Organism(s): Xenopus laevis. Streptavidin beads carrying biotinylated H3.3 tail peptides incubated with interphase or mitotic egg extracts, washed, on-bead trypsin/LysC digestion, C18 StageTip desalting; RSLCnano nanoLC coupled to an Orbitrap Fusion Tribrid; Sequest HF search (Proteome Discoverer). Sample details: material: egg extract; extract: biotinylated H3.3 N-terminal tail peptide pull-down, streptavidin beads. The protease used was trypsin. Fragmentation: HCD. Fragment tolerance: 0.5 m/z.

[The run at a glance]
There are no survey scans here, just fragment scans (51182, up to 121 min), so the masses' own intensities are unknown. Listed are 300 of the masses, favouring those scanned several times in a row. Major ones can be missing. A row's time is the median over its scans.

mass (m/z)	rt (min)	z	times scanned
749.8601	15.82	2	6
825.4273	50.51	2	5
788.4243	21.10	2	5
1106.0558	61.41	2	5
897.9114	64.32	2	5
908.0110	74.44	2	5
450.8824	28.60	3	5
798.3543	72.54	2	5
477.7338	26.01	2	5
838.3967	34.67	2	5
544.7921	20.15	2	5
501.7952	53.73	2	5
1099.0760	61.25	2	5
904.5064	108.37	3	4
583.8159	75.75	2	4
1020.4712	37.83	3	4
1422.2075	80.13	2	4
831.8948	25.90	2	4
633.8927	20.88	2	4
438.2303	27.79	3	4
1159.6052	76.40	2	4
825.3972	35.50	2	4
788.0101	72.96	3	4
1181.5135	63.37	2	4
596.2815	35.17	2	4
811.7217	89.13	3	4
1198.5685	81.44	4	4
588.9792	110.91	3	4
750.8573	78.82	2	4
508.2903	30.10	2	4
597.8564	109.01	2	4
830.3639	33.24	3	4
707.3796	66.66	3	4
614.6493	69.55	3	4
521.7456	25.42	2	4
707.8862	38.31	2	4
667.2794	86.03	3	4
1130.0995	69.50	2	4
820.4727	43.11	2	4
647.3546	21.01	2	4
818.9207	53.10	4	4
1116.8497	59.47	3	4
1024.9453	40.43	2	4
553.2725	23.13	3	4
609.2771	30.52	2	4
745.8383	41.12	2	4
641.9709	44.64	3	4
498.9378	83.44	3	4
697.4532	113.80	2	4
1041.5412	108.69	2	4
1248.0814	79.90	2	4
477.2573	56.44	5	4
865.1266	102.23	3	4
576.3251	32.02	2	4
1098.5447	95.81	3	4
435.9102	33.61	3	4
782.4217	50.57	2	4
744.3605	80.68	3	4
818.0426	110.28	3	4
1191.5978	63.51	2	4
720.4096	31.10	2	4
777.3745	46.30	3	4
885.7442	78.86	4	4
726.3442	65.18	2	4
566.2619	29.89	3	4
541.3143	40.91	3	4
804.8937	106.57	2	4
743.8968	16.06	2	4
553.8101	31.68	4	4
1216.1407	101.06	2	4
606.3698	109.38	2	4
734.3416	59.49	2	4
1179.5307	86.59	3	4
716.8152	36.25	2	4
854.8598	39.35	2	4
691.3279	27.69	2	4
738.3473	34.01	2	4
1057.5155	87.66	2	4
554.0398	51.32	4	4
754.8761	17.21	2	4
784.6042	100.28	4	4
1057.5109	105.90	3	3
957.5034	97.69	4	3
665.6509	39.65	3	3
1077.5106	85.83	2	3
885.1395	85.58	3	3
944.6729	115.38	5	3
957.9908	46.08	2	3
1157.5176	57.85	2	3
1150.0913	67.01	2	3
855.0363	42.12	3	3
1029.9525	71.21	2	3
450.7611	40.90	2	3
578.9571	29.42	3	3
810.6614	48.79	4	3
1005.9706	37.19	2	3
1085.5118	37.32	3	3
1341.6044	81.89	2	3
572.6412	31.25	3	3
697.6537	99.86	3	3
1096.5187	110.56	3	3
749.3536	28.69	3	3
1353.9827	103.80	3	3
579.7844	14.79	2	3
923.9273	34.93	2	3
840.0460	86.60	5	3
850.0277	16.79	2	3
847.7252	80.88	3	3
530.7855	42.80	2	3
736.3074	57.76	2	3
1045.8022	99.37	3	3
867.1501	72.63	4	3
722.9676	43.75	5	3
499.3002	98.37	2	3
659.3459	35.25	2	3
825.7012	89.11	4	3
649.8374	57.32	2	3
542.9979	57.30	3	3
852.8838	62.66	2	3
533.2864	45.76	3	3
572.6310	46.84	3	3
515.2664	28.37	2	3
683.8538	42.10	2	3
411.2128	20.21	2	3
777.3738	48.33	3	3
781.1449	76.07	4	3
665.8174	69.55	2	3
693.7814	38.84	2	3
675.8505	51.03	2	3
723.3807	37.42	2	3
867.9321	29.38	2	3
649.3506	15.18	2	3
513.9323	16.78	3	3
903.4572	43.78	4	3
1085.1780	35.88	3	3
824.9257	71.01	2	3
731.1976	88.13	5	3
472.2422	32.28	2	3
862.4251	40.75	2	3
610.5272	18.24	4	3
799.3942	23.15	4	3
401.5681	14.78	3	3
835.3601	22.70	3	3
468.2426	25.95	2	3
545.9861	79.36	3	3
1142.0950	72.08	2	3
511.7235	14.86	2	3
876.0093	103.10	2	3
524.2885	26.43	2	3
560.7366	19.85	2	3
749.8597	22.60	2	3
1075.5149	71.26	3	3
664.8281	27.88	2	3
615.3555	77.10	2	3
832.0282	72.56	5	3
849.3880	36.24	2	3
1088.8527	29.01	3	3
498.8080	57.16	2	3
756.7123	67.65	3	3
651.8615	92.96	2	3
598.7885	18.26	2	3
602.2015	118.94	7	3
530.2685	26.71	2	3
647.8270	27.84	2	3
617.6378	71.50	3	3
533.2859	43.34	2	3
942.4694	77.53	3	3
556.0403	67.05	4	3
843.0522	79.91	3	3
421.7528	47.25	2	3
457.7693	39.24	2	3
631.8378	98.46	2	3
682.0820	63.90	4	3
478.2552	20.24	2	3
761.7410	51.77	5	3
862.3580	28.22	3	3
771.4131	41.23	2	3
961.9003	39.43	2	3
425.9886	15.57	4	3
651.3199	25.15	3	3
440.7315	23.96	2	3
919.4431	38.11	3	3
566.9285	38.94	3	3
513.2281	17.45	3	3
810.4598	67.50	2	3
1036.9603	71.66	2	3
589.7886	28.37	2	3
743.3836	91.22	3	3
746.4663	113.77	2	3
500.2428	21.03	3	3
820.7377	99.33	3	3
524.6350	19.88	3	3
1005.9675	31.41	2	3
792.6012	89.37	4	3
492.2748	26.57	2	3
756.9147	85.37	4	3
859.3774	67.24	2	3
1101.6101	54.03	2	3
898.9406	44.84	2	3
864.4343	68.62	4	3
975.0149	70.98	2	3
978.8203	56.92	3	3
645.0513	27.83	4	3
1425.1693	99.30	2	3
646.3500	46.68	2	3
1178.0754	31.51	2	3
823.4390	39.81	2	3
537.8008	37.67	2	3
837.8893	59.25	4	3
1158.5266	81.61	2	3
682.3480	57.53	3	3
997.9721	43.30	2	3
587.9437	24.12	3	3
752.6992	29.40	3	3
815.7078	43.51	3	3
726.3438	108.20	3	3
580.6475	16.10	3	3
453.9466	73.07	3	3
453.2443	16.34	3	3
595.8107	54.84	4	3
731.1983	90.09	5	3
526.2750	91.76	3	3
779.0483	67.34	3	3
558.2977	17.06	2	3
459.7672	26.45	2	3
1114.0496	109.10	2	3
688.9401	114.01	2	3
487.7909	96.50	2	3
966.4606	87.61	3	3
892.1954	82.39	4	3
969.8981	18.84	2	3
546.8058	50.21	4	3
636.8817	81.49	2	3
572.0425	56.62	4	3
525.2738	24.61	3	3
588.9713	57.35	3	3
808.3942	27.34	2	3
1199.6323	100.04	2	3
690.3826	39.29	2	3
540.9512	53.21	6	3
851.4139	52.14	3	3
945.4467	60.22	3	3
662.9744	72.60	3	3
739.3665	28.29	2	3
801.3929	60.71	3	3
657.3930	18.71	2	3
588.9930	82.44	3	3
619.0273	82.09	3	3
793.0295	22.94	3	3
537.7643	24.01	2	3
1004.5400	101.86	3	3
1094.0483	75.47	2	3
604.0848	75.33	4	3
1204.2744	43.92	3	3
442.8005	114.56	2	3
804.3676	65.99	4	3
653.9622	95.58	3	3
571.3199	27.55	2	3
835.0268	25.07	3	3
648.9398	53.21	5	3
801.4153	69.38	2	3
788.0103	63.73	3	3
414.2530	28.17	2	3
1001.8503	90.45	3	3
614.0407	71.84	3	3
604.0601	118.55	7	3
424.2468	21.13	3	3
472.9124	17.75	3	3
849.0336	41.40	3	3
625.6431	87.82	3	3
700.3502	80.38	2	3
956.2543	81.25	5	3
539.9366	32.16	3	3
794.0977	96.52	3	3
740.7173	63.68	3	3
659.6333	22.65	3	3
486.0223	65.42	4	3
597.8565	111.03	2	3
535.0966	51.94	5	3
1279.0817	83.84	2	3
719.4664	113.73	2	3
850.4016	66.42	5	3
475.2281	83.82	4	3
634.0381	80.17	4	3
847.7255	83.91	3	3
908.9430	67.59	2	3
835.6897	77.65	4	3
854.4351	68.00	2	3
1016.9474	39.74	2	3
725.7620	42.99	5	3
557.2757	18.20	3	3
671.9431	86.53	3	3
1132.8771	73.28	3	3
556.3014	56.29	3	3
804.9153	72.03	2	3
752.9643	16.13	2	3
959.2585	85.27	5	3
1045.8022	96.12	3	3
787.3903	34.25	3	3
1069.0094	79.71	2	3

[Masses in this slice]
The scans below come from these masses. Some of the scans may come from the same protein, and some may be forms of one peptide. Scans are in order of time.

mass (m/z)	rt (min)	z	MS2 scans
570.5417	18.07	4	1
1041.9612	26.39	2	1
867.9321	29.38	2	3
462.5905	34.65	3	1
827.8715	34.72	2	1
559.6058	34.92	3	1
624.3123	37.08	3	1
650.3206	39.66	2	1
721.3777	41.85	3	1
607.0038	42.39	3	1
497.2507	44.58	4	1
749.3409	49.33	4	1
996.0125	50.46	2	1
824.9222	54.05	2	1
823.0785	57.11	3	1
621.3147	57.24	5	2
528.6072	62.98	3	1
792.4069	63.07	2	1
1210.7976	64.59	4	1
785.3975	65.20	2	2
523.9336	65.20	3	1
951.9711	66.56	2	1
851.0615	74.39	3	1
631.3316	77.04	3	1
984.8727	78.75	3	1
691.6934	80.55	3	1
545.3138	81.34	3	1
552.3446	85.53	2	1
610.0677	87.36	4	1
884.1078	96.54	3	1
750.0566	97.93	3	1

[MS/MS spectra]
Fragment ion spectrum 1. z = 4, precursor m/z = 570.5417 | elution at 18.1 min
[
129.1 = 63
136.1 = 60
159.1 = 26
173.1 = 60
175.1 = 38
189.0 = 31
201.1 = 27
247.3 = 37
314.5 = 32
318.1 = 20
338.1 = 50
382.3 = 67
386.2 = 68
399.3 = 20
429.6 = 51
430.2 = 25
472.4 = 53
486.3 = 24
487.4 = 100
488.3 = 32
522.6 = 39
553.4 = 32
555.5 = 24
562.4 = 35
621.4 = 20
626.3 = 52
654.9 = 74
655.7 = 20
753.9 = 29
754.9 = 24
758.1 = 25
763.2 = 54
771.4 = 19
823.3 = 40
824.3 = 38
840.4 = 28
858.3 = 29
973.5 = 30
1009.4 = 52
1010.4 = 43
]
Peak assignments: 175.1 (y1 +R); 399.3 (y3 +HS); 626.3 (y6 +GGL); 763.2 (y7 +H); 973.5 (y9 +PL); 487.4 (y9^2); 522.6 (y10^2 +A); 654.9 (y12^2 +YT); 771.4 (b6); 386.2 (b6^2); 858.3 (b7 +S); 486.3 (b8^2 +I); 1009.4 (b18^2); 840.4 (b7-H2O); 136.1 (immonium Y)
Ranked matches:
1. HRNTFDSIYTAPLHGGLHSR (near certain)
Source protein: TRAF-type zinc finger domain-containing protein 1 (trafd1.L, A0A1L8I1A6)

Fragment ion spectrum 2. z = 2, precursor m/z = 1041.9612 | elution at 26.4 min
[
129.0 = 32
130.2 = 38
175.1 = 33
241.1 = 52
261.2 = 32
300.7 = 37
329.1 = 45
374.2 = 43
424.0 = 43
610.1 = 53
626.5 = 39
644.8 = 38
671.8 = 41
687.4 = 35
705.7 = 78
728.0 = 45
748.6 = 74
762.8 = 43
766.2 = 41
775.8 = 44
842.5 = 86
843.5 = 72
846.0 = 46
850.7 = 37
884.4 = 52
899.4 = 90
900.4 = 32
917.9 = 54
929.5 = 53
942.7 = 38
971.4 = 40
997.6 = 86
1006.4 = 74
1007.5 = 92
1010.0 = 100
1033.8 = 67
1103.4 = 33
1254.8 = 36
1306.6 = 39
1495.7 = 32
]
Peak assignments: none
Ranked matches: unknown

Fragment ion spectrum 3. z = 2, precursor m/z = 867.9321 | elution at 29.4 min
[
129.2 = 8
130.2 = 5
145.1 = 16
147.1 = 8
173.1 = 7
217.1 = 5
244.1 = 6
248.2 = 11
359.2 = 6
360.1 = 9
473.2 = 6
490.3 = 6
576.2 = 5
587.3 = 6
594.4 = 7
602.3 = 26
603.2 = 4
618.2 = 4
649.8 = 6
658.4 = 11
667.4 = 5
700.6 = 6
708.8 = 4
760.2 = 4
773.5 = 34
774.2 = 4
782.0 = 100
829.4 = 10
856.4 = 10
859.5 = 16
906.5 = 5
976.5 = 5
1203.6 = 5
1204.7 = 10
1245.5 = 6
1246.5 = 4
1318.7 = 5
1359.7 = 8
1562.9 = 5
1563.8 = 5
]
Peak assignments: 147.1 (y1 +K); 248.2 (y2 +T); 490.3 (y4 +NQ); 618.2 (y5 +Q); 829.4 (y7 +PN); 976.5 (y8 +F); 1203.6 (y10 +AR); 602.3 (y10^2); 1318.7 (y11 +D); 1562.9 (y13 +PF); 782.0 (y13^2); 173.1 (b2 +TA); 603.2 (b6); 906.5 (b8 +RF); 1245.5 (b11 +PNQ); 1359.7 (b12 +N); 129.2 (y1-H2O); 359.2 (y3-NH3); 473.2 (y4-NH3); 145.1 (a2); 1246.5 (b11+i); 1563.8 (y13+i)
Ranked matches:
1. TAPFDARFPNQNQTK (near certain)
Source protein: Cytochrome c oxidase subunit (cox6b1.S, A2RVB6)

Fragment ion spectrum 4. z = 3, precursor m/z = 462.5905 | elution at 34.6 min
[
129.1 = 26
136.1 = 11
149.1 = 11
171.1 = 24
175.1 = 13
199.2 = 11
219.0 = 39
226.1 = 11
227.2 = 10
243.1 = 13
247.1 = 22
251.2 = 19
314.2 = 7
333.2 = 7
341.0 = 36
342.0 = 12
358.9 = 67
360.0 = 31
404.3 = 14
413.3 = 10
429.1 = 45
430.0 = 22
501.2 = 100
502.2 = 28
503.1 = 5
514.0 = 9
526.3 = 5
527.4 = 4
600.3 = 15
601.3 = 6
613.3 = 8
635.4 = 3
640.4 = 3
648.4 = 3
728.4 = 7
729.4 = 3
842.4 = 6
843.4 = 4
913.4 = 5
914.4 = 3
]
Peak assignments: 175.1 (y1 +R); 333.2 (y3 +SA); 404.3 (y4 +A); 501.2 (y5 +P); 251.2 (y5^2); 600.3 (y6 +V); 728.4 (y7 +K); 842.4 (y8 +N); 913.4 (y9 +A); 514.0 (y10^2 +L); 247.1 (b2 +DM); 526.3 (b5-H2O); 219.0 (a2); 502.2 (y5+i); 601.3 (y6+i); 729.4 (y7+i); 843.4 (y8+i); 914.4 (y9+i)
Ranked matches:
1. DMLLANKVPASAR (near certain)
Source protein: 60S acidic ribosomal protein P0 (rplp0.L, A0A974E0X9)

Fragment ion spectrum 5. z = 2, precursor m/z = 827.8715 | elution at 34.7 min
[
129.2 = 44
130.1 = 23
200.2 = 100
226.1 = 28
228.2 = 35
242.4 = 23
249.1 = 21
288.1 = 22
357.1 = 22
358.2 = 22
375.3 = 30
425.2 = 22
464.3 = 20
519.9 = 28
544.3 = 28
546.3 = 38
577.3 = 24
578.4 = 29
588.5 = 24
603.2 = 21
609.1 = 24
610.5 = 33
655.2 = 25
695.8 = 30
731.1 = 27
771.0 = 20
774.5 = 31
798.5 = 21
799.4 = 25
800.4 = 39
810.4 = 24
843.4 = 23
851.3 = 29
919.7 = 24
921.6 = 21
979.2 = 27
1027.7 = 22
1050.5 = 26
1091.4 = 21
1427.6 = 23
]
Peak assignments: 609.1 (y5); 851.3 (y7 +NQ); 979.2 (y8 +Q); 1050.5 (y9 +A); 1427.6 (y12 +FTE); 771.0 (y13^2 +I); 228.2 (b2 +NI); 375.3 (b3 +F); 129.2 (y1-H2O); 357.1 (b3-H2O); 200.2 (a2); 577.3 (a5)
Ranked matches:
1. NIFTEAQNQEM[Oxidation]DAK (near certain)
Source protein: Sulfotransferase (LOC443682, Q6GN52)

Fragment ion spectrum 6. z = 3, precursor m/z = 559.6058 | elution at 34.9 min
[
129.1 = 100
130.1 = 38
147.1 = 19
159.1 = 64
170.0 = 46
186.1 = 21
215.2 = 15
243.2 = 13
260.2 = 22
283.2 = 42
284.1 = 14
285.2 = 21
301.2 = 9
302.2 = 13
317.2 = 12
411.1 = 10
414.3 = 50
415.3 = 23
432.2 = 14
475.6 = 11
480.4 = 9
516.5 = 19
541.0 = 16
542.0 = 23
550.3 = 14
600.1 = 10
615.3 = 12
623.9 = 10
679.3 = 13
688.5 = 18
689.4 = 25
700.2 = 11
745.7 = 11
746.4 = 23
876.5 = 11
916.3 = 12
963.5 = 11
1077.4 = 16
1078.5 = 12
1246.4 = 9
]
Peak assignments: 260.2 (y2 +KI); 317.2 (y3 +G); 414.3 (y4 +P); 688.5 (y12^2); 745.7 (y13^2 +D); 302.2 (b2 +WD); 243.2 (y2-NH3); 1246.4 (y11 or b10-NH3); 159.1 (immonium W)
Ranked matches:
1. WDEQRENGTFPGKI (very likely)
Source protein: Cytochrome c oxidase subunit (cox6b1.S, A2RVB6)

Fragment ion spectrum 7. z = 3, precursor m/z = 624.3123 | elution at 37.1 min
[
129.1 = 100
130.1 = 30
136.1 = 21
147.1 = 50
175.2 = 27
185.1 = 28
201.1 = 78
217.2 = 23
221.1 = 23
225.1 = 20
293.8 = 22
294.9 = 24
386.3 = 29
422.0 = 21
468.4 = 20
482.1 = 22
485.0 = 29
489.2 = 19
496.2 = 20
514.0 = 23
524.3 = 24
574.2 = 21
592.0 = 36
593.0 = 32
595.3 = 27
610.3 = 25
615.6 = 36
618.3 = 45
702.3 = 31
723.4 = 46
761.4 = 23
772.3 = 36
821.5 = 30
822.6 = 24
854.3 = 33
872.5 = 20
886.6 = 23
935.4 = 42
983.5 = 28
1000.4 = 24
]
Peak assignments: 147.1 (y1 +K); 610.3 (y5); 723.4 (y6 +L); 854.3 (y7 +M); 983.5 (y8 +E); 821.5 (y14^2); 129.1 (y1-H2O); 772.3 (b7-NH3); 761.4 (a7); 618.3 (precursor-H2O^3)
Ranked matches:
1. QTNSTKEVEMLQTSFK (near certain)
Source protein: Hamartin isoform X1 (tsc1.S, A0A8J0TG50)

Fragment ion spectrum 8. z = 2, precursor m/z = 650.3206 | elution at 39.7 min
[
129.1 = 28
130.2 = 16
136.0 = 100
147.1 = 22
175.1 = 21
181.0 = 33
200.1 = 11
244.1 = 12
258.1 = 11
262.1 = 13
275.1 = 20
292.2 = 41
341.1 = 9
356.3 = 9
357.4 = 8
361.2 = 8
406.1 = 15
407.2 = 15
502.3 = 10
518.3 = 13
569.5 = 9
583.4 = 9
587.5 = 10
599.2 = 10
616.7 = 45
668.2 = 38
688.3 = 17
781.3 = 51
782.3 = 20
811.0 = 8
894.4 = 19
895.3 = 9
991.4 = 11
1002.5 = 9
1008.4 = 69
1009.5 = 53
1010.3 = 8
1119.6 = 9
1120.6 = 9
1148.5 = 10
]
Peak assignments: 175.1 (y1 +R); 262.1 (y2 +S); 668.2 (y5 +NEY); 781.3 (y6 +L); 894.4 (y7 +L); 1008.4 (y8 +N); 292.2 (b2 +YQ); 406.1 (b3 +N); 244.1 (y2-H2O); 991.4 (y8-NH3); 1119.6 (y9-NH3); 275.1 (b2-NH3); 782.3 (y6+i); 895.3 (y7+i); 1009.5 (y8+i)
Ranked matches:
1. YQNLLNEYSR (near certain)
Source protein: Unconventional myosin-Va (myo5a.S, A0A8J1MR51)

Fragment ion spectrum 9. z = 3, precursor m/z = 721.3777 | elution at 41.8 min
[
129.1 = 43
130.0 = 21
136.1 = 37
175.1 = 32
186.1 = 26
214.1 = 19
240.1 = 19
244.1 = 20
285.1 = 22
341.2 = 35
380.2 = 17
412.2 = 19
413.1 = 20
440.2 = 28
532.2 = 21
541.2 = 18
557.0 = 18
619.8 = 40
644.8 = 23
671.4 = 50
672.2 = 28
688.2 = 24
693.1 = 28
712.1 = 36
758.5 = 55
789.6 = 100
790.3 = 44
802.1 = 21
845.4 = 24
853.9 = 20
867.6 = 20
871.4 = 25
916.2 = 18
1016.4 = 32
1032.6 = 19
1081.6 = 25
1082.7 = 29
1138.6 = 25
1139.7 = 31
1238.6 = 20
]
Peak assignments: 175.1 (y1 +R); 671.4 (y6); 758.5 (y7 +S); 871.4 (y8 +I); 1081.6 (y10 +PL); 1138.6 (y11 +G); 619.8 (y12^2 +V); 712.1 (y14^2 +AD); 789.6 (y16^2 +PG); 853.9 (y17^2 +Q); 214.1 (b2 +VN); 285.1 (b3 +A); 440.2 (b5-NH3); 532.2 (b12-H2O^2); 186.1 (a2); 380.2 (y11^3 or y7^2); 541.2 (b12^2 or y10^2); 672.2 (y6+i)
Ranked matches:
1. VNAGDQPGADVGPLISPAAKER (near certain)
Source protein: Methylmalonate-semialdehyde/malonate-semialdehyde dehydrogenase [acylating], mitochondrial (aldh6a1.L, Q2VPL8)

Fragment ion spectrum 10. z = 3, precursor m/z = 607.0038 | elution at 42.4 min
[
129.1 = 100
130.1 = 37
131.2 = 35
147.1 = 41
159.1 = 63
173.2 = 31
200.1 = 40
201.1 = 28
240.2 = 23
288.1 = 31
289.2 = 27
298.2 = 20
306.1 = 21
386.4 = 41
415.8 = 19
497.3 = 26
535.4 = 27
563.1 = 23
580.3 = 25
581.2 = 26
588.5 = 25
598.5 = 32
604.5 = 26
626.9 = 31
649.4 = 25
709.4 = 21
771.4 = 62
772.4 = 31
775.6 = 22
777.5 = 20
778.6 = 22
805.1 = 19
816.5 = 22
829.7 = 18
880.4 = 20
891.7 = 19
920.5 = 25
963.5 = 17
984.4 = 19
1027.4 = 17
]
Peak assignments: 771.4 (y7); 386.4 (y7^2); 159.1 (b2 +SA); 920.5 (b8); 580.3 (y10-H2O^2); 288.1 (b3 or y2); 772.4 (y7+i)
Ranked matches:
1. SAEILKDYKPGDTILR (very likely)
Source protein: Unconventional myosin-Va (myo5a.S, A0A8J1MR51)

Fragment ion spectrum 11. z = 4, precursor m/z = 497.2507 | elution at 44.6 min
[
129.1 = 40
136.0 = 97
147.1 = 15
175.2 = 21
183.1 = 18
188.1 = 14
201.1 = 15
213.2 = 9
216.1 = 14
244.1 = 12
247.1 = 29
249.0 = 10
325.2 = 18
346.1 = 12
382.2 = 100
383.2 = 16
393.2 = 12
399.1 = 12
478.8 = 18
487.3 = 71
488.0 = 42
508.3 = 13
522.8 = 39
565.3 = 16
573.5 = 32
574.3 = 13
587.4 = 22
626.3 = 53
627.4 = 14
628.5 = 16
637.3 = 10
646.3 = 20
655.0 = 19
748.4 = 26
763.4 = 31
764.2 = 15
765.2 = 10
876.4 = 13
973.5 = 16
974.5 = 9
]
Compared with scan 1, this peptide measures about 293.16 Da lighter. The peaks in common include scan 1's y1, y3, y6, y7, y9, y9^2, y10^2 and y12^2. Moved by the same mass: scan 1's b7 to 565.3 (b5 here).
Peak assignments: 175.2 (y1 +R); 399.1 (y3 +HS); 626.3 (y6 +GGL); 763.4 (y7 +H); 876.4 (y8 +L); 973.5 (y9 +P); 487.3 (y9^2); 325.2 (y9^3); 522.8 (y10^2 +A); 573.5 (y11^2 +T); 655.0 (y12^2 +Y); 216.1 (b2 +NT); 565.3 (b5 +FDS); 244.1 (y2-H2O); 346.1 (b3-NH3); 188.1 (a2); 136.0 (immonium Y); 627.4 (y6+i); 764.2 (y7+i); 974.5 (y9+i)
Ranked matches:
1. NTFDSIYTAPLHGGLHSR (near certain)
Source protein: TRAF-type zinc finger domain-containing protein 1 (trafd1.L, A0A1L8I1A6)

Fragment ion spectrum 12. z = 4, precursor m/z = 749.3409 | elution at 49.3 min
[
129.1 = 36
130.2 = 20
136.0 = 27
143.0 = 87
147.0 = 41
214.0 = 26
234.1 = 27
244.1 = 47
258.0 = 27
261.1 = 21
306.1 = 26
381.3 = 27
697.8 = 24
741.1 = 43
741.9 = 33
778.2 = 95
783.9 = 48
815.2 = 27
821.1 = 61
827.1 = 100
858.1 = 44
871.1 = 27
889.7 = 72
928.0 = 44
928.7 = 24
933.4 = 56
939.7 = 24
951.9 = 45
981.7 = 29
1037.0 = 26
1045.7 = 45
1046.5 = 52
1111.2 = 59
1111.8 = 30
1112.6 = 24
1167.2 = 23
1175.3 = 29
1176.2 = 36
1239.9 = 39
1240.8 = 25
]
Peak assignments: 147.0 (y1 +K); 234.1 (y2 +S); 858.1 (y15^2); 1045.7 (y18^2 +EMD); 1111.2 (y19^2 +M); 1175.3 (y20^2 +Q); 783.9 (y20^3); 1239.9 (y21^2 +E); 889.7 (y23^3 +GM); 928.0 (y24^3 +D); 143.0 (b2 +AA); 214.0 (b3 +A); 129.1 (y1-H2O); 741.1 (y19^3 or y13-H2O^2); 827.1 (b15^2 or y21^3); 136.0 (immonium Y)
Ranked matches:
1. AAADGMEQMEMDESRGGTGLRQYYLSK (very likely)
Source protein: 26S proteasome regulatory subunit 8 (psmc5.S, Q6AZU7)

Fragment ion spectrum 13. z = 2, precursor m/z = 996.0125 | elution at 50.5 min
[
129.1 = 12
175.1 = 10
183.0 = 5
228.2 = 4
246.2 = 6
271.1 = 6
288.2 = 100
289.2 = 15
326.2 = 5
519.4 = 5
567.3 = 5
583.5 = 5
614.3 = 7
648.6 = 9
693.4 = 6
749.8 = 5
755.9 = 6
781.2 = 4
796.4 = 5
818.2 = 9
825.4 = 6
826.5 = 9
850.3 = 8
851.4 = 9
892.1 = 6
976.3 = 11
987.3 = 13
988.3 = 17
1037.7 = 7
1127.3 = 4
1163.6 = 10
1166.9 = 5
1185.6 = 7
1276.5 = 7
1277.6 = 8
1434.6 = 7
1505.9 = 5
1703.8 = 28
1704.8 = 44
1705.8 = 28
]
Peak assignments: 175.1 (y1 +R); 288.2 (y2 +L); 614.3 (y5 +NPD); 1037.7 (y9); 519.4 (y9^2); 648.6 (y11^2 +EE); 826.5 (y14^2 +NLE); 567.3 (b5); 825.4 (b7 +EE); 1703.8 (b15); 271.1 (y2-NH3); 850.3 (y7-NH3); 1277.6 (y11-H2O); 183.0 (a2); 987.3 (precursor-H2O^2)
Ranked matches:
1. PLENLEEEGLPRNPDLR (near certain)
Source protein: 26S proteasome non-ATPase regulatory subunit 6 (psmd6.L, Q7ZYE1)

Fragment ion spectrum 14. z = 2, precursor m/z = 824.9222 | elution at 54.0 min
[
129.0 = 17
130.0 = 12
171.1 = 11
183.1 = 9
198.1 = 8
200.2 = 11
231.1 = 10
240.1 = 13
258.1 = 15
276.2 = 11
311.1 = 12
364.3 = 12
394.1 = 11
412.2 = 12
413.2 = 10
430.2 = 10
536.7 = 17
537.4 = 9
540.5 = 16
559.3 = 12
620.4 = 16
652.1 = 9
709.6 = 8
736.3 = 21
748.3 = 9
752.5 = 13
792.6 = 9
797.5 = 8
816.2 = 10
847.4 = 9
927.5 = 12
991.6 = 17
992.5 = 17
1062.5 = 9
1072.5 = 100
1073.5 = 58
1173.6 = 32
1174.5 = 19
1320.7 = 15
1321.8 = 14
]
Peak assignments: 276.2 (y2 +EK); 620.4 (y5 +GTW); 748.3 (y6 +Q); 847.4 (y7 +V); 1072.5 (y9 +PQ); 536.7 (y9^2); 1173.6 (y10 +T); 1320.7 (y11 +F); 171.1 (b2 +LG); 258.1 (b3 +S); 129.0 (y1-H2O); 240.1 (b3-H2O); 311.1 (b4-H2O); 559.3 (b6-H2O); 816.2 (precursor-H2O^2); 1073.5 (y9+i); 1174.5 (y10+i); 1321.8 (y11+i)
Ranked matches:
1. LGSAFTPQVQGTWEK (near certain)
Source protein: Hemoglobin subunit beta-2-like (LOC108703093, A0A1L8EQ32) (or a close relative)

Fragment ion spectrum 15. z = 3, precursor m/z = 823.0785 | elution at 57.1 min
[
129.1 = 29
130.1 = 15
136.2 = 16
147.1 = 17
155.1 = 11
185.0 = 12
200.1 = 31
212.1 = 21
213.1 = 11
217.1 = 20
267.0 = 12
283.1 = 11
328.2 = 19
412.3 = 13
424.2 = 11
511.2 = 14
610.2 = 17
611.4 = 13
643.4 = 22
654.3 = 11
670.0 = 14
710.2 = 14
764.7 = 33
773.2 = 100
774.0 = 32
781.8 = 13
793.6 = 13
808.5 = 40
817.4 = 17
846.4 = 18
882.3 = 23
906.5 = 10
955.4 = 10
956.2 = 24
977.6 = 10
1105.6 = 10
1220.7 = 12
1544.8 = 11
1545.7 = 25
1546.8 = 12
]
Peak assignments: 147.1 (y1 +K); 511.2 (y4 +NHI); 846.4 (y7 +HVV); 424.2 (y7^2); 977.6 (y8 +M); 1105.6 (y9 +Q); 1220.7 (y10 +D); 1544.8 (y13 +PNI); 773.2 (y13^2); 808.5 (y14^2 +A); 882.3 (y15^2 +F); 955.4 (y16^2 +F); 200.1 (b3 +AGA); 328.2 (b4 +Q); 412.3 (b5-NH3); 129.1 (b2 or y1-H2O); 817.4 (precursor-H2O^3)
Ranked matches:
1. AGAQTEFFAPNIDQMHVVNHIK (near certain)
Source protein: DJ-1/PfpI domain-containing protein (XELAEV_18038698mg, A0A974C6H4)

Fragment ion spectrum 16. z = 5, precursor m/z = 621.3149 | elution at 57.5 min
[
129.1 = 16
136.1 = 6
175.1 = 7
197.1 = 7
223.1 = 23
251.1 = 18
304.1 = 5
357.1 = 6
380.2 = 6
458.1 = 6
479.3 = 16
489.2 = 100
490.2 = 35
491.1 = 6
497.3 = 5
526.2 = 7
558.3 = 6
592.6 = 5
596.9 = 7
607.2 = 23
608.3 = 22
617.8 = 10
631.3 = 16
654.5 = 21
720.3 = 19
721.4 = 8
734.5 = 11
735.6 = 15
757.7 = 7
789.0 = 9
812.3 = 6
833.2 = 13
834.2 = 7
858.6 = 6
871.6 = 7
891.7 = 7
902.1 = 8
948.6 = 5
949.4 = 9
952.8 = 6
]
Peak assignments: none
Ranked matches: none found

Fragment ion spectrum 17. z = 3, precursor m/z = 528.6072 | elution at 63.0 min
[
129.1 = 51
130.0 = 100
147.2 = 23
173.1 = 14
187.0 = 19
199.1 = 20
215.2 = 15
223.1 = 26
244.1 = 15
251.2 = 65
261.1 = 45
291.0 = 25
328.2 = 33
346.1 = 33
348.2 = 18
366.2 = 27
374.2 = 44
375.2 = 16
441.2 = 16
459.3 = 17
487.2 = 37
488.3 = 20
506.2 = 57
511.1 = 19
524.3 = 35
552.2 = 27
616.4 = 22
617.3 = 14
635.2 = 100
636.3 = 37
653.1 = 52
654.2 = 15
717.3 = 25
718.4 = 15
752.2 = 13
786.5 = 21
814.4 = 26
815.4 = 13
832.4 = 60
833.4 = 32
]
Peak assignments: 147.2 (y1 +K); 261.1 (y2 +N); 374.2 (y3 +L); 487.2 (y4 +L); 616.4 (y5 +E); 717.3 (y6 +T); 832.4 (y7 +D); 251.2 (b2 +HL); 366.2 (b3 +D); 552.2 (b4 +W); 752.2 (b6 +TV); 129.1 (y1-H2O); 130.0 (y1-NH3); 814.4 (y7-H2O); 348.2 (b3-H2O); 223.1 (a2); 244.1 (y2-NH3 or y4^2); 718.4 (y6+i); 815.4 (y7-H2O+i); 833.4 (y7+i)
Ranked matches:
1. HLDWTVDTELLNK (near certain)
Source protein: a variant or close relative of 26S proteasome non-ATPase regulatory subunit 6 (psmd6.L, Q7ZYE1)

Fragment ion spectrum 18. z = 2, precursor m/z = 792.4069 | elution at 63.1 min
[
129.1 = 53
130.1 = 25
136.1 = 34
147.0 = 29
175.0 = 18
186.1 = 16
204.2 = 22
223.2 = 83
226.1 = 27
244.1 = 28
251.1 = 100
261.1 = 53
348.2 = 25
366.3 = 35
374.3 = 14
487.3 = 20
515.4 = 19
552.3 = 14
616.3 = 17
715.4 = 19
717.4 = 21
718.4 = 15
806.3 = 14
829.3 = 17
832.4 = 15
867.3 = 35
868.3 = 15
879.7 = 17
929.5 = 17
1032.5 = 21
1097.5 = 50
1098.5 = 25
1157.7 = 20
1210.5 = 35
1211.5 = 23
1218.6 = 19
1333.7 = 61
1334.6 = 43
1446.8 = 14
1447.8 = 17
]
The same neutral mass as scan 17, at another charge and at about the same time. Shared peaks include that scan's b4, y1, y2, y3, y4, y5, y6 and y7.
Peak assignments: 147.0 (y1 +K); 261.1 (y2 +N); 374.3 (y3 +L); 487.3 (y4 +L); 616.3 (y5 +E); 717.4 (y6 +T); 832.4 (y7 +D); 1032.5 (y9 +TV); 1218.6 (y10 +W); 1333.7 (y11 +D); 1446.8 (y12 +L); 251.1 (b2 +HL); 366.3 (b3 +D); 552.3 (b4 +W); 867.3 (b7 +TVD); 1097.5 (b9 +TE); 1210.5 (b10 +L); 129.1 (y1-H2O); 244.1 (y2-NH3); 348.2 (b3-H2O); 223.2 (a2); 868.3 (b7+i); 1098.5 (b9+i); 1211.5 (b10+i); 1334.6 (y11+i)
Ranked matches:
1. HLDWTVDTELLNK (near certain)
Source protein: a variant or close relative of 26S proteasome non-ATPase regulatory subunit 6 (psmd6.L, Q7ZYE1)

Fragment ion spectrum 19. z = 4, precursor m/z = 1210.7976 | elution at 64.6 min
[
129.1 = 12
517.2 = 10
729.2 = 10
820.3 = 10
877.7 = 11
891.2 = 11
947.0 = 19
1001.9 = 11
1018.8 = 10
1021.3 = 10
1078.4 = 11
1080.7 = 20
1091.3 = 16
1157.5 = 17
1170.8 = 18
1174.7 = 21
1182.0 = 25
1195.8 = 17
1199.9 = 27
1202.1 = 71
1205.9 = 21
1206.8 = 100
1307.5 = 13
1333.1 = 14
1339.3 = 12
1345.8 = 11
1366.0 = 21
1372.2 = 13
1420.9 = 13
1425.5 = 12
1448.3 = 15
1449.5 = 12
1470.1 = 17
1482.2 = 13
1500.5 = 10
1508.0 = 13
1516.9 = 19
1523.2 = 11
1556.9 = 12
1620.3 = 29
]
Peak assignments: none
Ranked matches: not identified

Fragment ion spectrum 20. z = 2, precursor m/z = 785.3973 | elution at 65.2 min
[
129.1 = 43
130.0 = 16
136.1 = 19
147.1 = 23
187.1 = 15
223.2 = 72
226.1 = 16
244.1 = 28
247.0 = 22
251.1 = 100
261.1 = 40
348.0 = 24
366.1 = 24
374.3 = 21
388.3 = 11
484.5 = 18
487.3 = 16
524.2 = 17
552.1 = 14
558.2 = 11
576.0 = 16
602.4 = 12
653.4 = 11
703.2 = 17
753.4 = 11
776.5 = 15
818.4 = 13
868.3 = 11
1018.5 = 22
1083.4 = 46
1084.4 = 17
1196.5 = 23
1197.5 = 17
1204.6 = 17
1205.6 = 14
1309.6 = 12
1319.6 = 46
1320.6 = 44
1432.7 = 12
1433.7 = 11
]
Peak assignments: 147.1 (y1 +K); 261.1 (y2 +N); 374.3 (y3 +L); 487.3 (y4 +L); 602.4 (y5 +D); 703.2 (y6 +T); 818.4 (y7 +D); 1018.5 (y9 +TV); 1204.6 (y10 +W); 1319.6 (y11 +D); 1432.7 (y12 +L); 251.1 (b2 +HL); 366.1 (b3 +D); 552.1 (b4 +W); 653.4 (b5 +T); 1083.4 (b9); 1196.5 (b10 +L); 1309.6 (b11 +L); 129.1 (y1-H2O); 244.1 (y2-NH3); 348.0 (b3-H2O); 223.2 (a2); 524.2 (a4); 776.5 (precursor-H2O^2); 1084.4 (b9+i); 1197.5 (b10+i); 1205.6 (y10+i); 1320.6 (y11+i); 1433.7 (y12+i)
Ranked matches:
1. HLDWTVDTDLLNK (near certain)
Source protein: 26S proteasome non-ATPase regulatory subunit 6 (psmd6.L, Q7ZYE1)

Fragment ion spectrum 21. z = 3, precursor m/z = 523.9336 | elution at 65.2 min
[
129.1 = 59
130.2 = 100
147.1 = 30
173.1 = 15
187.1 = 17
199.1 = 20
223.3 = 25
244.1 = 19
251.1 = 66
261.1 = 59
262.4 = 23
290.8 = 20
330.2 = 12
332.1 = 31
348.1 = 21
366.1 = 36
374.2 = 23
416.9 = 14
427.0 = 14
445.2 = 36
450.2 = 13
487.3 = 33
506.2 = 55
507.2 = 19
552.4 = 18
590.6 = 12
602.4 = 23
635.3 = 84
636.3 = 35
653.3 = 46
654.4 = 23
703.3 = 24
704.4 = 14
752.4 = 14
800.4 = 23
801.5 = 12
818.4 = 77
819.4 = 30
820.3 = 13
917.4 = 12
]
The same neutral mass as scan 20, at another charge and at about the same time. Recurring here: that scan's b5, y1, y2, y3, y4, y5, y6 and y7.
Peak assignments: 147.1 (y1 +K); 261.1 (y2 +N); 374.2 (y3 +L); 487.3 (y4 +L); 602.4 (y5 +D); 703.3 (y6 +T); 818.4 (y7 +D); 917.4 (y8 +V); 251.1 (b2 +HL); 366.1 (b3 +D); 552.4 (b4 +W); 653.3 (b5 +T); 752.4 (b6 +V); 129.1 (y1-H2O); 450.2 (y8-H2O^2); 348.1 (b3-H2O); 635.3 (b5-H2O); 244.1 (y2-NH3 or y4^2); 636.3 (b5-H2O+i); 654.4 (b5+i); 704.4 (y6+i); 819.4 (y7+i)
Ranked matches:
1. HLDWTVDTDLLNK (near certain)
Source protein: 26S proteasome non-ATPase regulatory subunit 6 (psmd6.L, Q7ZYE1)

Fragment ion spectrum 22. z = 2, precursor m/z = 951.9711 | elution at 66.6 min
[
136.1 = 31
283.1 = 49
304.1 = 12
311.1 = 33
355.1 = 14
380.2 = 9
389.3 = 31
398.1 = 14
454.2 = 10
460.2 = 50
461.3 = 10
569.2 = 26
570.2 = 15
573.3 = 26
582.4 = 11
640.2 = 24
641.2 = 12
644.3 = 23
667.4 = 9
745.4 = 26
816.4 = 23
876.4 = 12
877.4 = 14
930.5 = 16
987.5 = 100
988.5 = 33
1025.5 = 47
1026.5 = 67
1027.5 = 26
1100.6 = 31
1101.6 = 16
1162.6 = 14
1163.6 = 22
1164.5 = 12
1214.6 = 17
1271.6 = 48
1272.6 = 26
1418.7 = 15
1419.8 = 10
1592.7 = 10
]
Peak assignments: 389.3 (y4); 460.2 (y5 +A); 573.3 (y6 +I); 644.3 (y7 +A); 745.4 (y8 +T); 816.4 (y9 +A); 930.5 (y10 +N); 987.5 (y11 +G); 1100.6 (y12 +L); 1214.6 (y13 +N); 1271.6 (y14 +G); 1418.7 (y15 +F); 1592.7 (y17 +SS); 311.1 (b2 +YF); 398.1 (b3 +S); 380.2 (b3-H2O); 283.1 (a2); 461.3 (y5+i); 988.5 (y11+i); 1101.6 (y12+i); 1272.6 (y14+i); 1419.8 (y15+i)
Ranked matches:
1. YFSSFGNLGNATAIAGNAK (near certain)
Source protein: Hemoglobin subunit beta-2-like (LOC108703093, A0A1L8EQ32) (or a close relative)

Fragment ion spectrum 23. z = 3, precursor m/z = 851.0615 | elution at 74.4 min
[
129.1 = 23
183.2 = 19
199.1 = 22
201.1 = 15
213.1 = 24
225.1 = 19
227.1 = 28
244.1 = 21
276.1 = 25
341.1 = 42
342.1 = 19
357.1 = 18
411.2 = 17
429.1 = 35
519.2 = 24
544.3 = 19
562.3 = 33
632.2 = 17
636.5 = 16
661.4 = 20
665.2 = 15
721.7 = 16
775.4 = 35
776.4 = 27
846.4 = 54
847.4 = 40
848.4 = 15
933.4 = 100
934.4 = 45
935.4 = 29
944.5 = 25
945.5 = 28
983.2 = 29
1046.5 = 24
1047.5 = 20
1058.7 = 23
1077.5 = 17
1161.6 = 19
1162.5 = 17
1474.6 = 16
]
Peak assignments: 225.1 (y3^2 +SWR); 562.3 (y4 +N); 661.4 (y5 +V); 775.4 (y6 +N); 846.4 (y7 +A); 933.4 (y8 +S); 1046.5 (y9 +L); 1161.6 (y10 +D); 1474.6 (y13 +PDT); 276.1 (b2 +FQ); 519.2 (b4 +NE); 632.2 (b5 +I); 1077.5 (b10); 544.3 (y4-H2O); 944.5 (b9-H2O); 945.5 (b9-NH3); 636.5 (b12-H2O^2); 934.4 (y8+i); 1047.5 (y9+i); 1162.5 (y10+i)
Ranked matches:
1. FQNEIGSSVDPDTDLSANVNSWR (near certain)
Source protein: TRAF-type zinc finger domain-containing protein 1 (trafd1.L, A0A1L8I1A6)

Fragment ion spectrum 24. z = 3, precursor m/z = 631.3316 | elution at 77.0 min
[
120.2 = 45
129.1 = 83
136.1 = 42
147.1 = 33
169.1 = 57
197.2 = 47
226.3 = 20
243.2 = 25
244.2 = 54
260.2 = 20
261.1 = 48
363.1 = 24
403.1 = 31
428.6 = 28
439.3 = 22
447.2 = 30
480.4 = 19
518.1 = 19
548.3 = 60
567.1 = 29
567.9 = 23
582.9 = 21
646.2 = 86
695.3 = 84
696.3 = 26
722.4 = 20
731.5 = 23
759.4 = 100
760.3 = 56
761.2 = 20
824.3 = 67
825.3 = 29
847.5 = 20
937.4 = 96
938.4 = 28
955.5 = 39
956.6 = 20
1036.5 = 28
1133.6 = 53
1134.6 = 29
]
Peak assignments: 147.1 (y1 +K); 261.1 (y2 +N); 447.2 (y4 +GE); 548.3 (y5 +T); 695.3 (y6 +F); 824.3 (y7 +E); 937.4 (y8 +L); 1036.5 (y9 +V); 1133.6 (y10 +P); 567.1 (y10^2); 244.2 (b2 +KD); 646.2 (b6); 759.4 (b7 +I); 428.6 (b8^2 +P); 955.5 (b9 +V); 129.1 (y1-H2O); 731.5 (a7); 120.2 (immonium F); 696.3 (y6+i); 760.3 (b7+i); 825.3 (y7+i); 938.4 (y8+i); 956.6 (b9+i); 1134.6 (y10+i)
Ranked matches:
1. KDPTGFIPVLEFTGENK (near certain)
Source protein: Sulfotransferase (LOC443682, Q6GN52)

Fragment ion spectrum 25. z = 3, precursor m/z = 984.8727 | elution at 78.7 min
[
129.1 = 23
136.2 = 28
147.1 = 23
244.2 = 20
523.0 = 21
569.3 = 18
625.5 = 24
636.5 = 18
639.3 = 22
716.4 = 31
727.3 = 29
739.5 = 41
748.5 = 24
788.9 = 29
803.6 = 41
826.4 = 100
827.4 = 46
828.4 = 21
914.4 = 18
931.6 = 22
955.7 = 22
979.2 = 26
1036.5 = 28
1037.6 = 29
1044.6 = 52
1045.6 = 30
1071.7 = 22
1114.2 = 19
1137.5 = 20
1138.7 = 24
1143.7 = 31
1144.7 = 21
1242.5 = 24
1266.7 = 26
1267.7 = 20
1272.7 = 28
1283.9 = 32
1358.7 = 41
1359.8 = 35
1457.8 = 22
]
Peak assignments: 147.1 (y1 +K); 716.4 (y6); 803.6 (y7 +S); 931.6 (y8 +Q); 1044.6 (y9 +L); 523.0 (y9^2); 1143.7 (y10 +V); 636.5 (y11^2 +Q); 1358.7 (y12 +S); 1457.8 (y13 +V); 727.3 (b7); 826.4 (b8 +V); 1036.5 (b10 +PL); 1137.5 (b11 +T); 569.3 (b11^2); 1266.7 (b12 +E); 748.5 (b14^2 +QT); 129.1 (y1-H2O); 914.4 (y8-NH3); 739.5 (b14-H2O^2); 788.9 (b15-H2O^2); 979.2 (precursor-H2O^3); 827.4 (b8+i); 1045.6 (y9+i); 1144.7 (y10+i); 1267.7 (b12+i); 1359.8 (y12+i)
Ranked matches:
1. VALRGDDVPLTEQTVSQVLQSAKEQIK (near certain)
Source protein: Coatomer subunit zeta (Copz1, Q801P3)

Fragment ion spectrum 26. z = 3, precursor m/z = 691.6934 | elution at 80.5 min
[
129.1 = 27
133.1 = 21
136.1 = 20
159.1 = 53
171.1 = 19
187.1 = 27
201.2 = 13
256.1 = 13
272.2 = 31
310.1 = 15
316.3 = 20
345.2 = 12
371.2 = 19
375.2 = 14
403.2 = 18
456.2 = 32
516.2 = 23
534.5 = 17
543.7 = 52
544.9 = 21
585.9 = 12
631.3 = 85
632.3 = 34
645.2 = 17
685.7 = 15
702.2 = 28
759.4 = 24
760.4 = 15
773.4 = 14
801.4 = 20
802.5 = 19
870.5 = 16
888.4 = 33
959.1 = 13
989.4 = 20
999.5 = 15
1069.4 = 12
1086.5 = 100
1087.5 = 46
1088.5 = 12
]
Peak assignments: 272.2 (y2 +PR); 371.2 (y3 +V); 631.3 (y5 +PY); 316.3 (y5^2); 759.4 (y6 +Q); 989.4 (y8 +TE); 1086.5 (y9 +P); 543.7 (y9^2); 187.1 (b2 +SV); 702.2 (b7); 516.2 (y4-H2O); 159.1 (a2); 256.1 (a3); 870.5 (y7-H2O or b9-H2O); 888.4 (y7 or b9); 685.7 (precursor-H2O^3); 136.1 (immonium Y); 632.3 (y5+i); 760.4 (y6+i); 1087.5 (y9+i)
Ranked matches:
1. SVPASFLEGVPTEQPYVPR (near certain)
Source protein: TRAF-type zinc finger domain-containing protein 1 (trafd1.L, A0A1L8I1A6)

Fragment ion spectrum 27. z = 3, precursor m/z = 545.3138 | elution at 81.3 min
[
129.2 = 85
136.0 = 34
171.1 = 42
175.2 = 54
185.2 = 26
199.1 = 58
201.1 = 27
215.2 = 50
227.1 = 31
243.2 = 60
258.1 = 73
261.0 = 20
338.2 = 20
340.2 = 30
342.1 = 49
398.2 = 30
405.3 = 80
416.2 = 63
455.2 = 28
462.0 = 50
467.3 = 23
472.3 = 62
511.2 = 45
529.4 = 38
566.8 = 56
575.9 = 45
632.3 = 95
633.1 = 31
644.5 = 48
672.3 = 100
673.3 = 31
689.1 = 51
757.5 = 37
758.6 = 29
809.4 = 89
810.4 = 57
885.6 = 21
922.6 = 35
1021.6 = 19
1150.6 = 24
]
Peak assignments: 175.2 (y1 +R); 472.3 (y4 +PTV); 672.3 (y6 +SL); 809.4 (y7 +H); 405.3 (y7^2); 922.6 (y8 +L); 462.0 (y8^2); 1021.6 (y9 +V); 511.2 (y9^2); 1150.6 (y10 +E); 575.9 (y10^2); 632.3 (y11^2 +L); 689.1 (y12^2 +I); 129.2 (b2 +GA); 258.1 (b3 +E); 455.2 (y4-NH3); 467.3 (b5-NH3); 673.3 (y6+i); 810.4 (y7+i)
Ranked matches:
1. GAEILEVLHSLPTVR (near certain)
Source protein: 26S proteasome non-ATPase regulatory subunit 6 (psmd6.L, Q7ZYE1)

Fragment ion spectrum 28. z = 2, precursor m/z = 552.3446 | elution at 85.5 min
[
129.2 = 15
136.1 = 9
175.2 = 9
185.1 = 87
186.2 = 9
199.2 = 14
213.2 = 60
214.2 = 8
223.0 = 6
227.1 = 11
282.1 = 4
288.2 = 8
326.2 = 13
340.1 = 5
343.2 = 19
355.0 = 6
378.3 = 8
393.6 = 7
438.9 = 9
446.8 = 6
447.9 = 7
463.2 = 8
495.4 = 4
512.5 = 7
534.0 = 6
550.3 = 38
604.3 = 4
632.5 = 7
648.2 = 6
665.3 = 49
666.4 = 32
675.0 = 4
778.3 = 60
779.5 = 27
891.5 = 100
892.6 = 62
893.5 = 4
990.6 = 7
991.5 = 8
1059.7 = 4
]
Peak assignments: 175.2 (y1 +R); 288.2 (y2 +I); 550.3 (y4 +YV); 665.3 (y5 +D); 778.3 (y6 +L); 891.5 (y7 +I); 990.6 (y8 +V); 213.2 (b2 +LV); 326.2 (b3 +I); 648.2 (y5-NH3); 185.1 (a2); 136.1 (immonium Y); 779.5 (y6+i); 892.6 (y7+i)
Ranked matches:
1. LVILDYVIR (near certain)
Source protein: Phosphatidylinositol 4-kinase type 2-beta (pi4k2b, Q6DCQ8)

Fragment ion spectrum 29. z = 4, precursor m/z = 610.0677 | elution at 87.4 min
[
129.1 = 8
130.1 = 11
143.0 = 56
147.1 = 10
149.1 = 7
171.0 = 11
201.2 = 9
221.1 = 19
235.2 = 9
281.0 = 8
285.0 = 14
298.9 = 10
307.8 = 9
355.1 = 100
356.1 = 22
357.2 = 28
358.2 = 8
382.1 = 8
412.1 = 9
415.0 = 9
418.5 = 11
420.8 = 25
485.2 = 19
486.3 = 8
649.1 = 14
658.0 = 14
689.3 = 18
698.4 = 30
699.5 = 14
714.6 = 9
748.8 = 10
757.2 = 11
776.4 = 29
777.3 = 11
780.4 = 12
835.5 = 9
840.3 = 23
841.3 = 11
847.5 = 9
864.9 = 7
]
Peak assignments: 147.1 (y1 +K); 357.2 (y3 +PL); 698.4 (y6 +PIM); 835.5 (y7 +H); 418.5 (y7^2); 658.0 (y11^2); 714.6 (y12^2 +I); 864.9 (y15^2 +GQD); 171.0 (b2 +GL); 129.1 (y1-H2O); 130.1 (y1-NH3); 143.0 (a2); 358.2 (y3+i); 699.5 (y6+i)
Ranked matches:
1. GLPFHASGQDIANFFHPIMPLK (very likely)
Source protein: G-rich sequence factor 1 isoform X1 (grsf1.L, A0A8J1LUL8)

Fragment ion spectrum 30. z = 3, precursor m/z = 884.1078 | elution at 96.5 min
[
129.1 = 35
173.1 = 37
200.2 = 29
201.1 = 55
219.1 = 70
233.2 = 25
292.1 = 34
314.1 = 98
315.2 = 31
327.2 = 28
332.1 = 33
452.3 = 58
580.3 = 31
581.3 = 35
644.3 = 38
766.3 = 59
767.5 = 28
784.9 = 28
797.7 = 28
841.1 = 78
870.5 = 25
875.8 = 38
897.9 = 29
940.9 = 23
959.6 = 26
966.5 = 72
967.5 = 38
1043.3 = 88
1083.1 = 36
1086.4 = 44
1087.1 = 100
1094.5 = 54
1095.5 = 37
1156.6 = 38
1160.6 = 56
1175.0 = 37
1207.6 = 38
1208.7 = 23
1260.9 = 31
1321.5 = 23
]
Peak assignments: 452.3 (y4); 580.3 (y5 +K); 766.3 (y7 +AD); 966.5 (y9 +SI); 1094.5 (y10 +Q); 1207.6 (y11 +I); 797.7 (y14^2 +EEQ); 841.1 (y15^2 +S); 897.9 (y16^2 +L); 940.9 (y17^2 +S); 1043.3 (y19^2 +GF); 1086.4 (y20^2 +S); 219.1 (b2 +MS); 332.1 (b3 +L); 129.1 (y1-H2O); 314.1 (b3-H2O); 767.5 (y7+i); 967.5 (y9+i); 1095.5 (y10+i); 1208.7 (y11+i)
Ranked matches:
1. MSLFSGFSLSEEQIQSIADKGTFK (near certain)
Source protein: Sulfotransferase (LOC443682, Q6GN52)

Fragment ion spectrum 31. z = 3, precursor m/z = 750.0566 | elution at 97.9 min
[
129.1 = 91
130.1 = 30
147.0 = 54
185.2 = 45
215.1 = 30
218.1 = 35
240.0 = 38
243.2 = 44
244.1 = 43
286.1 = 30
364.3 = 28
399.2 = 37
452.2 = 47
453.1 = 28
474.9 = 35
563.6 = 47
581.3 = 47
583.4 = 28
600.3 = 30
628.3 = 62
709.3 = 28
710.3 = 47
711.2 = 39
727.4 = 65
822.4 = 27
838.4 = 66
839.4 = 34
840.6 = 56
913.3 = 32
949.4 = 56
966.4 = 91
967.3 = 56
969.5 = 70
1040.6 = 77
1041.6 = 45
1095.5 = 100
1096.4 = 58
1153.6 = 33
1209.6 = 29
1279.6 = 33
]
Peak assignments: 147.0 (y1 +K); 218.1 (y2 +A); 452.2 (y4 +SF); 581.3 (y5 +E); 710.3 (y6 +E); 838.4 (y7 +Q); 966.4 (y8 +Q); 1095.5 (y9 +E); 1279.6 (y11 +AL); 628.3 (b6); 727.4 (b7 +V); 364.3 (b7^2); 840.6 (b8 +L); 969.5 (b9 +E); 1040.6 (b10 +A); 1153.6 (b11 +L); 129.1 (y1-H2O); 709.3 (b7-H2O); 822.4 (b8-H2O); 839.4 (y7+i); 967.3 (y8+i); 1041.6 (b10+i); 1096.4 (y9+i)
Ranked matches:
1. KTPMGIVLEALEQQEESFAK (near certain)
Source protein: PRA1 family protein (arl6ip5.L, A0A8J0UYX4)

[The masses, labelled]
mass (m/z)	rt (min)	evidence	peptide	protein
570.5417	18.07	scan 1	HRNTFDSIYTAPLHGGLHSR	trafd1.L
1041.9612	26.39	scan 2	unknown	-
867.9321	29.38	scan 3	TAPFDARFPNQNQTK	cox6b1.S
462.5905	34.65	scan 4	DMLLANKVPASAR	rplp0.L
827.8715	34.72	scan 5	NIFTEAQNQEM[Oxidation]DAK	Sulfotransferase (Q6GN52)
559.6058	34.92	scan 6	WDEQRENGTFPGKI	cox6b1.S
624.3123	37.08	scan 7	QTNSTKEVEMLQTSFK	tsc1.S
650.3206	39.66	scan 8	YQNLLNEYSR	myo5a.S
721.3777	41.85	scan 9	VNAGDQPGADVGPLISPAAKER	aldh6a1.L
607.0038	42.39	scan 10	SAEILKDYKPGDTILR	myo5a.S
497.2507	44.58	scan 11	NTFDSIYTAPLHGGLHSR	trafd1.L
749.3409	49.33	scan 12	AAADGMEQMEMDESRGGTGLRQYYLSK	psmc5.S
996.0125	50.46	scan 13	PLENLEEEGLPRNPDLR	psmd6.L
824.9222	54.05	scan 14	LGSAFTPQVQGTWEK	Hemoglobin subunit beta-2-like (A0A1L8EQ32) (or a close relative)
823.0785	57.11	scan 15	AGAQTEFFAPNIDQMHVVNHIK	DJ-1/PfpI domain-containing protein (A0A974C6H4)
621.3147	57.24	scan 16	unknown	-
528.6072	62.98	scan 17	HLDWTVDTELLNK	a variant or close relative of psmd6.L
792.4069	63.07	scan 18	HLDWTVDTELLNK	a variant or close relative of psmd6.L
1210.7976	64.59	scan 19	unknown	-
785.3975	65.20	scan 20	HLDWTVDTDLLNK	psmd6.L
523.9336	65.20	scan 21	HLDWTVDTDLLNK	psmd6.L
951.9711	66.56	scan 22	YFSSFGNLGNATAIAGNAK	Hemoglobin subunit beta-2-like (A0A1L8EQ32) (or a close relative)
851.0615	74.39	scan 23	FQNEIGSSVDPDTDLSANVNSWR	trafd1.L
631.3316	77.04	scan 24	KDPTGFIPVLEFTGENK	Sulfotransferase (Q6GN52)
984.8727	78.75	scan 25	VALRGDDVPLTEQTVSQVLQSAKEQIK	Copz1
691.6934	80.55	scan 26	SVPASFLEGVPTEQPYVPR	trafd1.L
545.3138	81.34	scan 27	GAEILEVLHSLPTVR	psmd6.L
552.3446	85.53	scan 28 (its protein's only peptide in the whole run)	LVILDYVIR	pi4k2b (rests on one peptide)
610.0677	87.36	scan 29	GLPFHASGQDIANFFHPIMPLK	grsf1.L
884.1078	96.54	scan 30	MSLFSGFSLSEEQIQSIADKGTFK	Sulfotransferase (Q6GN52)
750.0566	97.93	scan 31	KTPMGIVLEALEQQEESFAK	arl6ip5.L

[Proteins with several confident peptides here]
- Scans 1, 11, 23 and 26: 4 peptides of TRAF-type zinc finger domain-containing protein 1 (trafd1.L, A0A1L8I1A6). These scans cover residues 233-255, 511-529 and 555-574 of its 606 residues.
- Scans 3 and 6: 2 peptides of Cytochrome c oxidase subunit (cox6b1.S, A2RVB6). These scans cover residues 14-28 and 73-86 of its 86 residues.
- Scans 5, 24 and 30: 3 peptides of Sulfotransferase (LOC443682, Q6GN52). These scans cover residues 88-104, 219-242 and 270-283 of its 304 residues.
- Scans 8 and 10: 2 peptides of Unconventional myosin-Va (myo5a.S, A0A8J1MR51). These scans cover residues 24-39 and 1079-1088 of its 1853 residues.
- Scans 13, 17, 18, 20, 21 and 27: 4 peptides of 26S proteasome non-ATPase regulatory subunit 6 (psmd6.L, Q7ZYE1) or of its close relatives.
- Scans 14 and 22: 2 peptides of Hemoglobin subunit beta-2-like (LOC108703093, A0A1L8EQ32). These scans cover residues 42-60 and 119-133 of its 147 residues.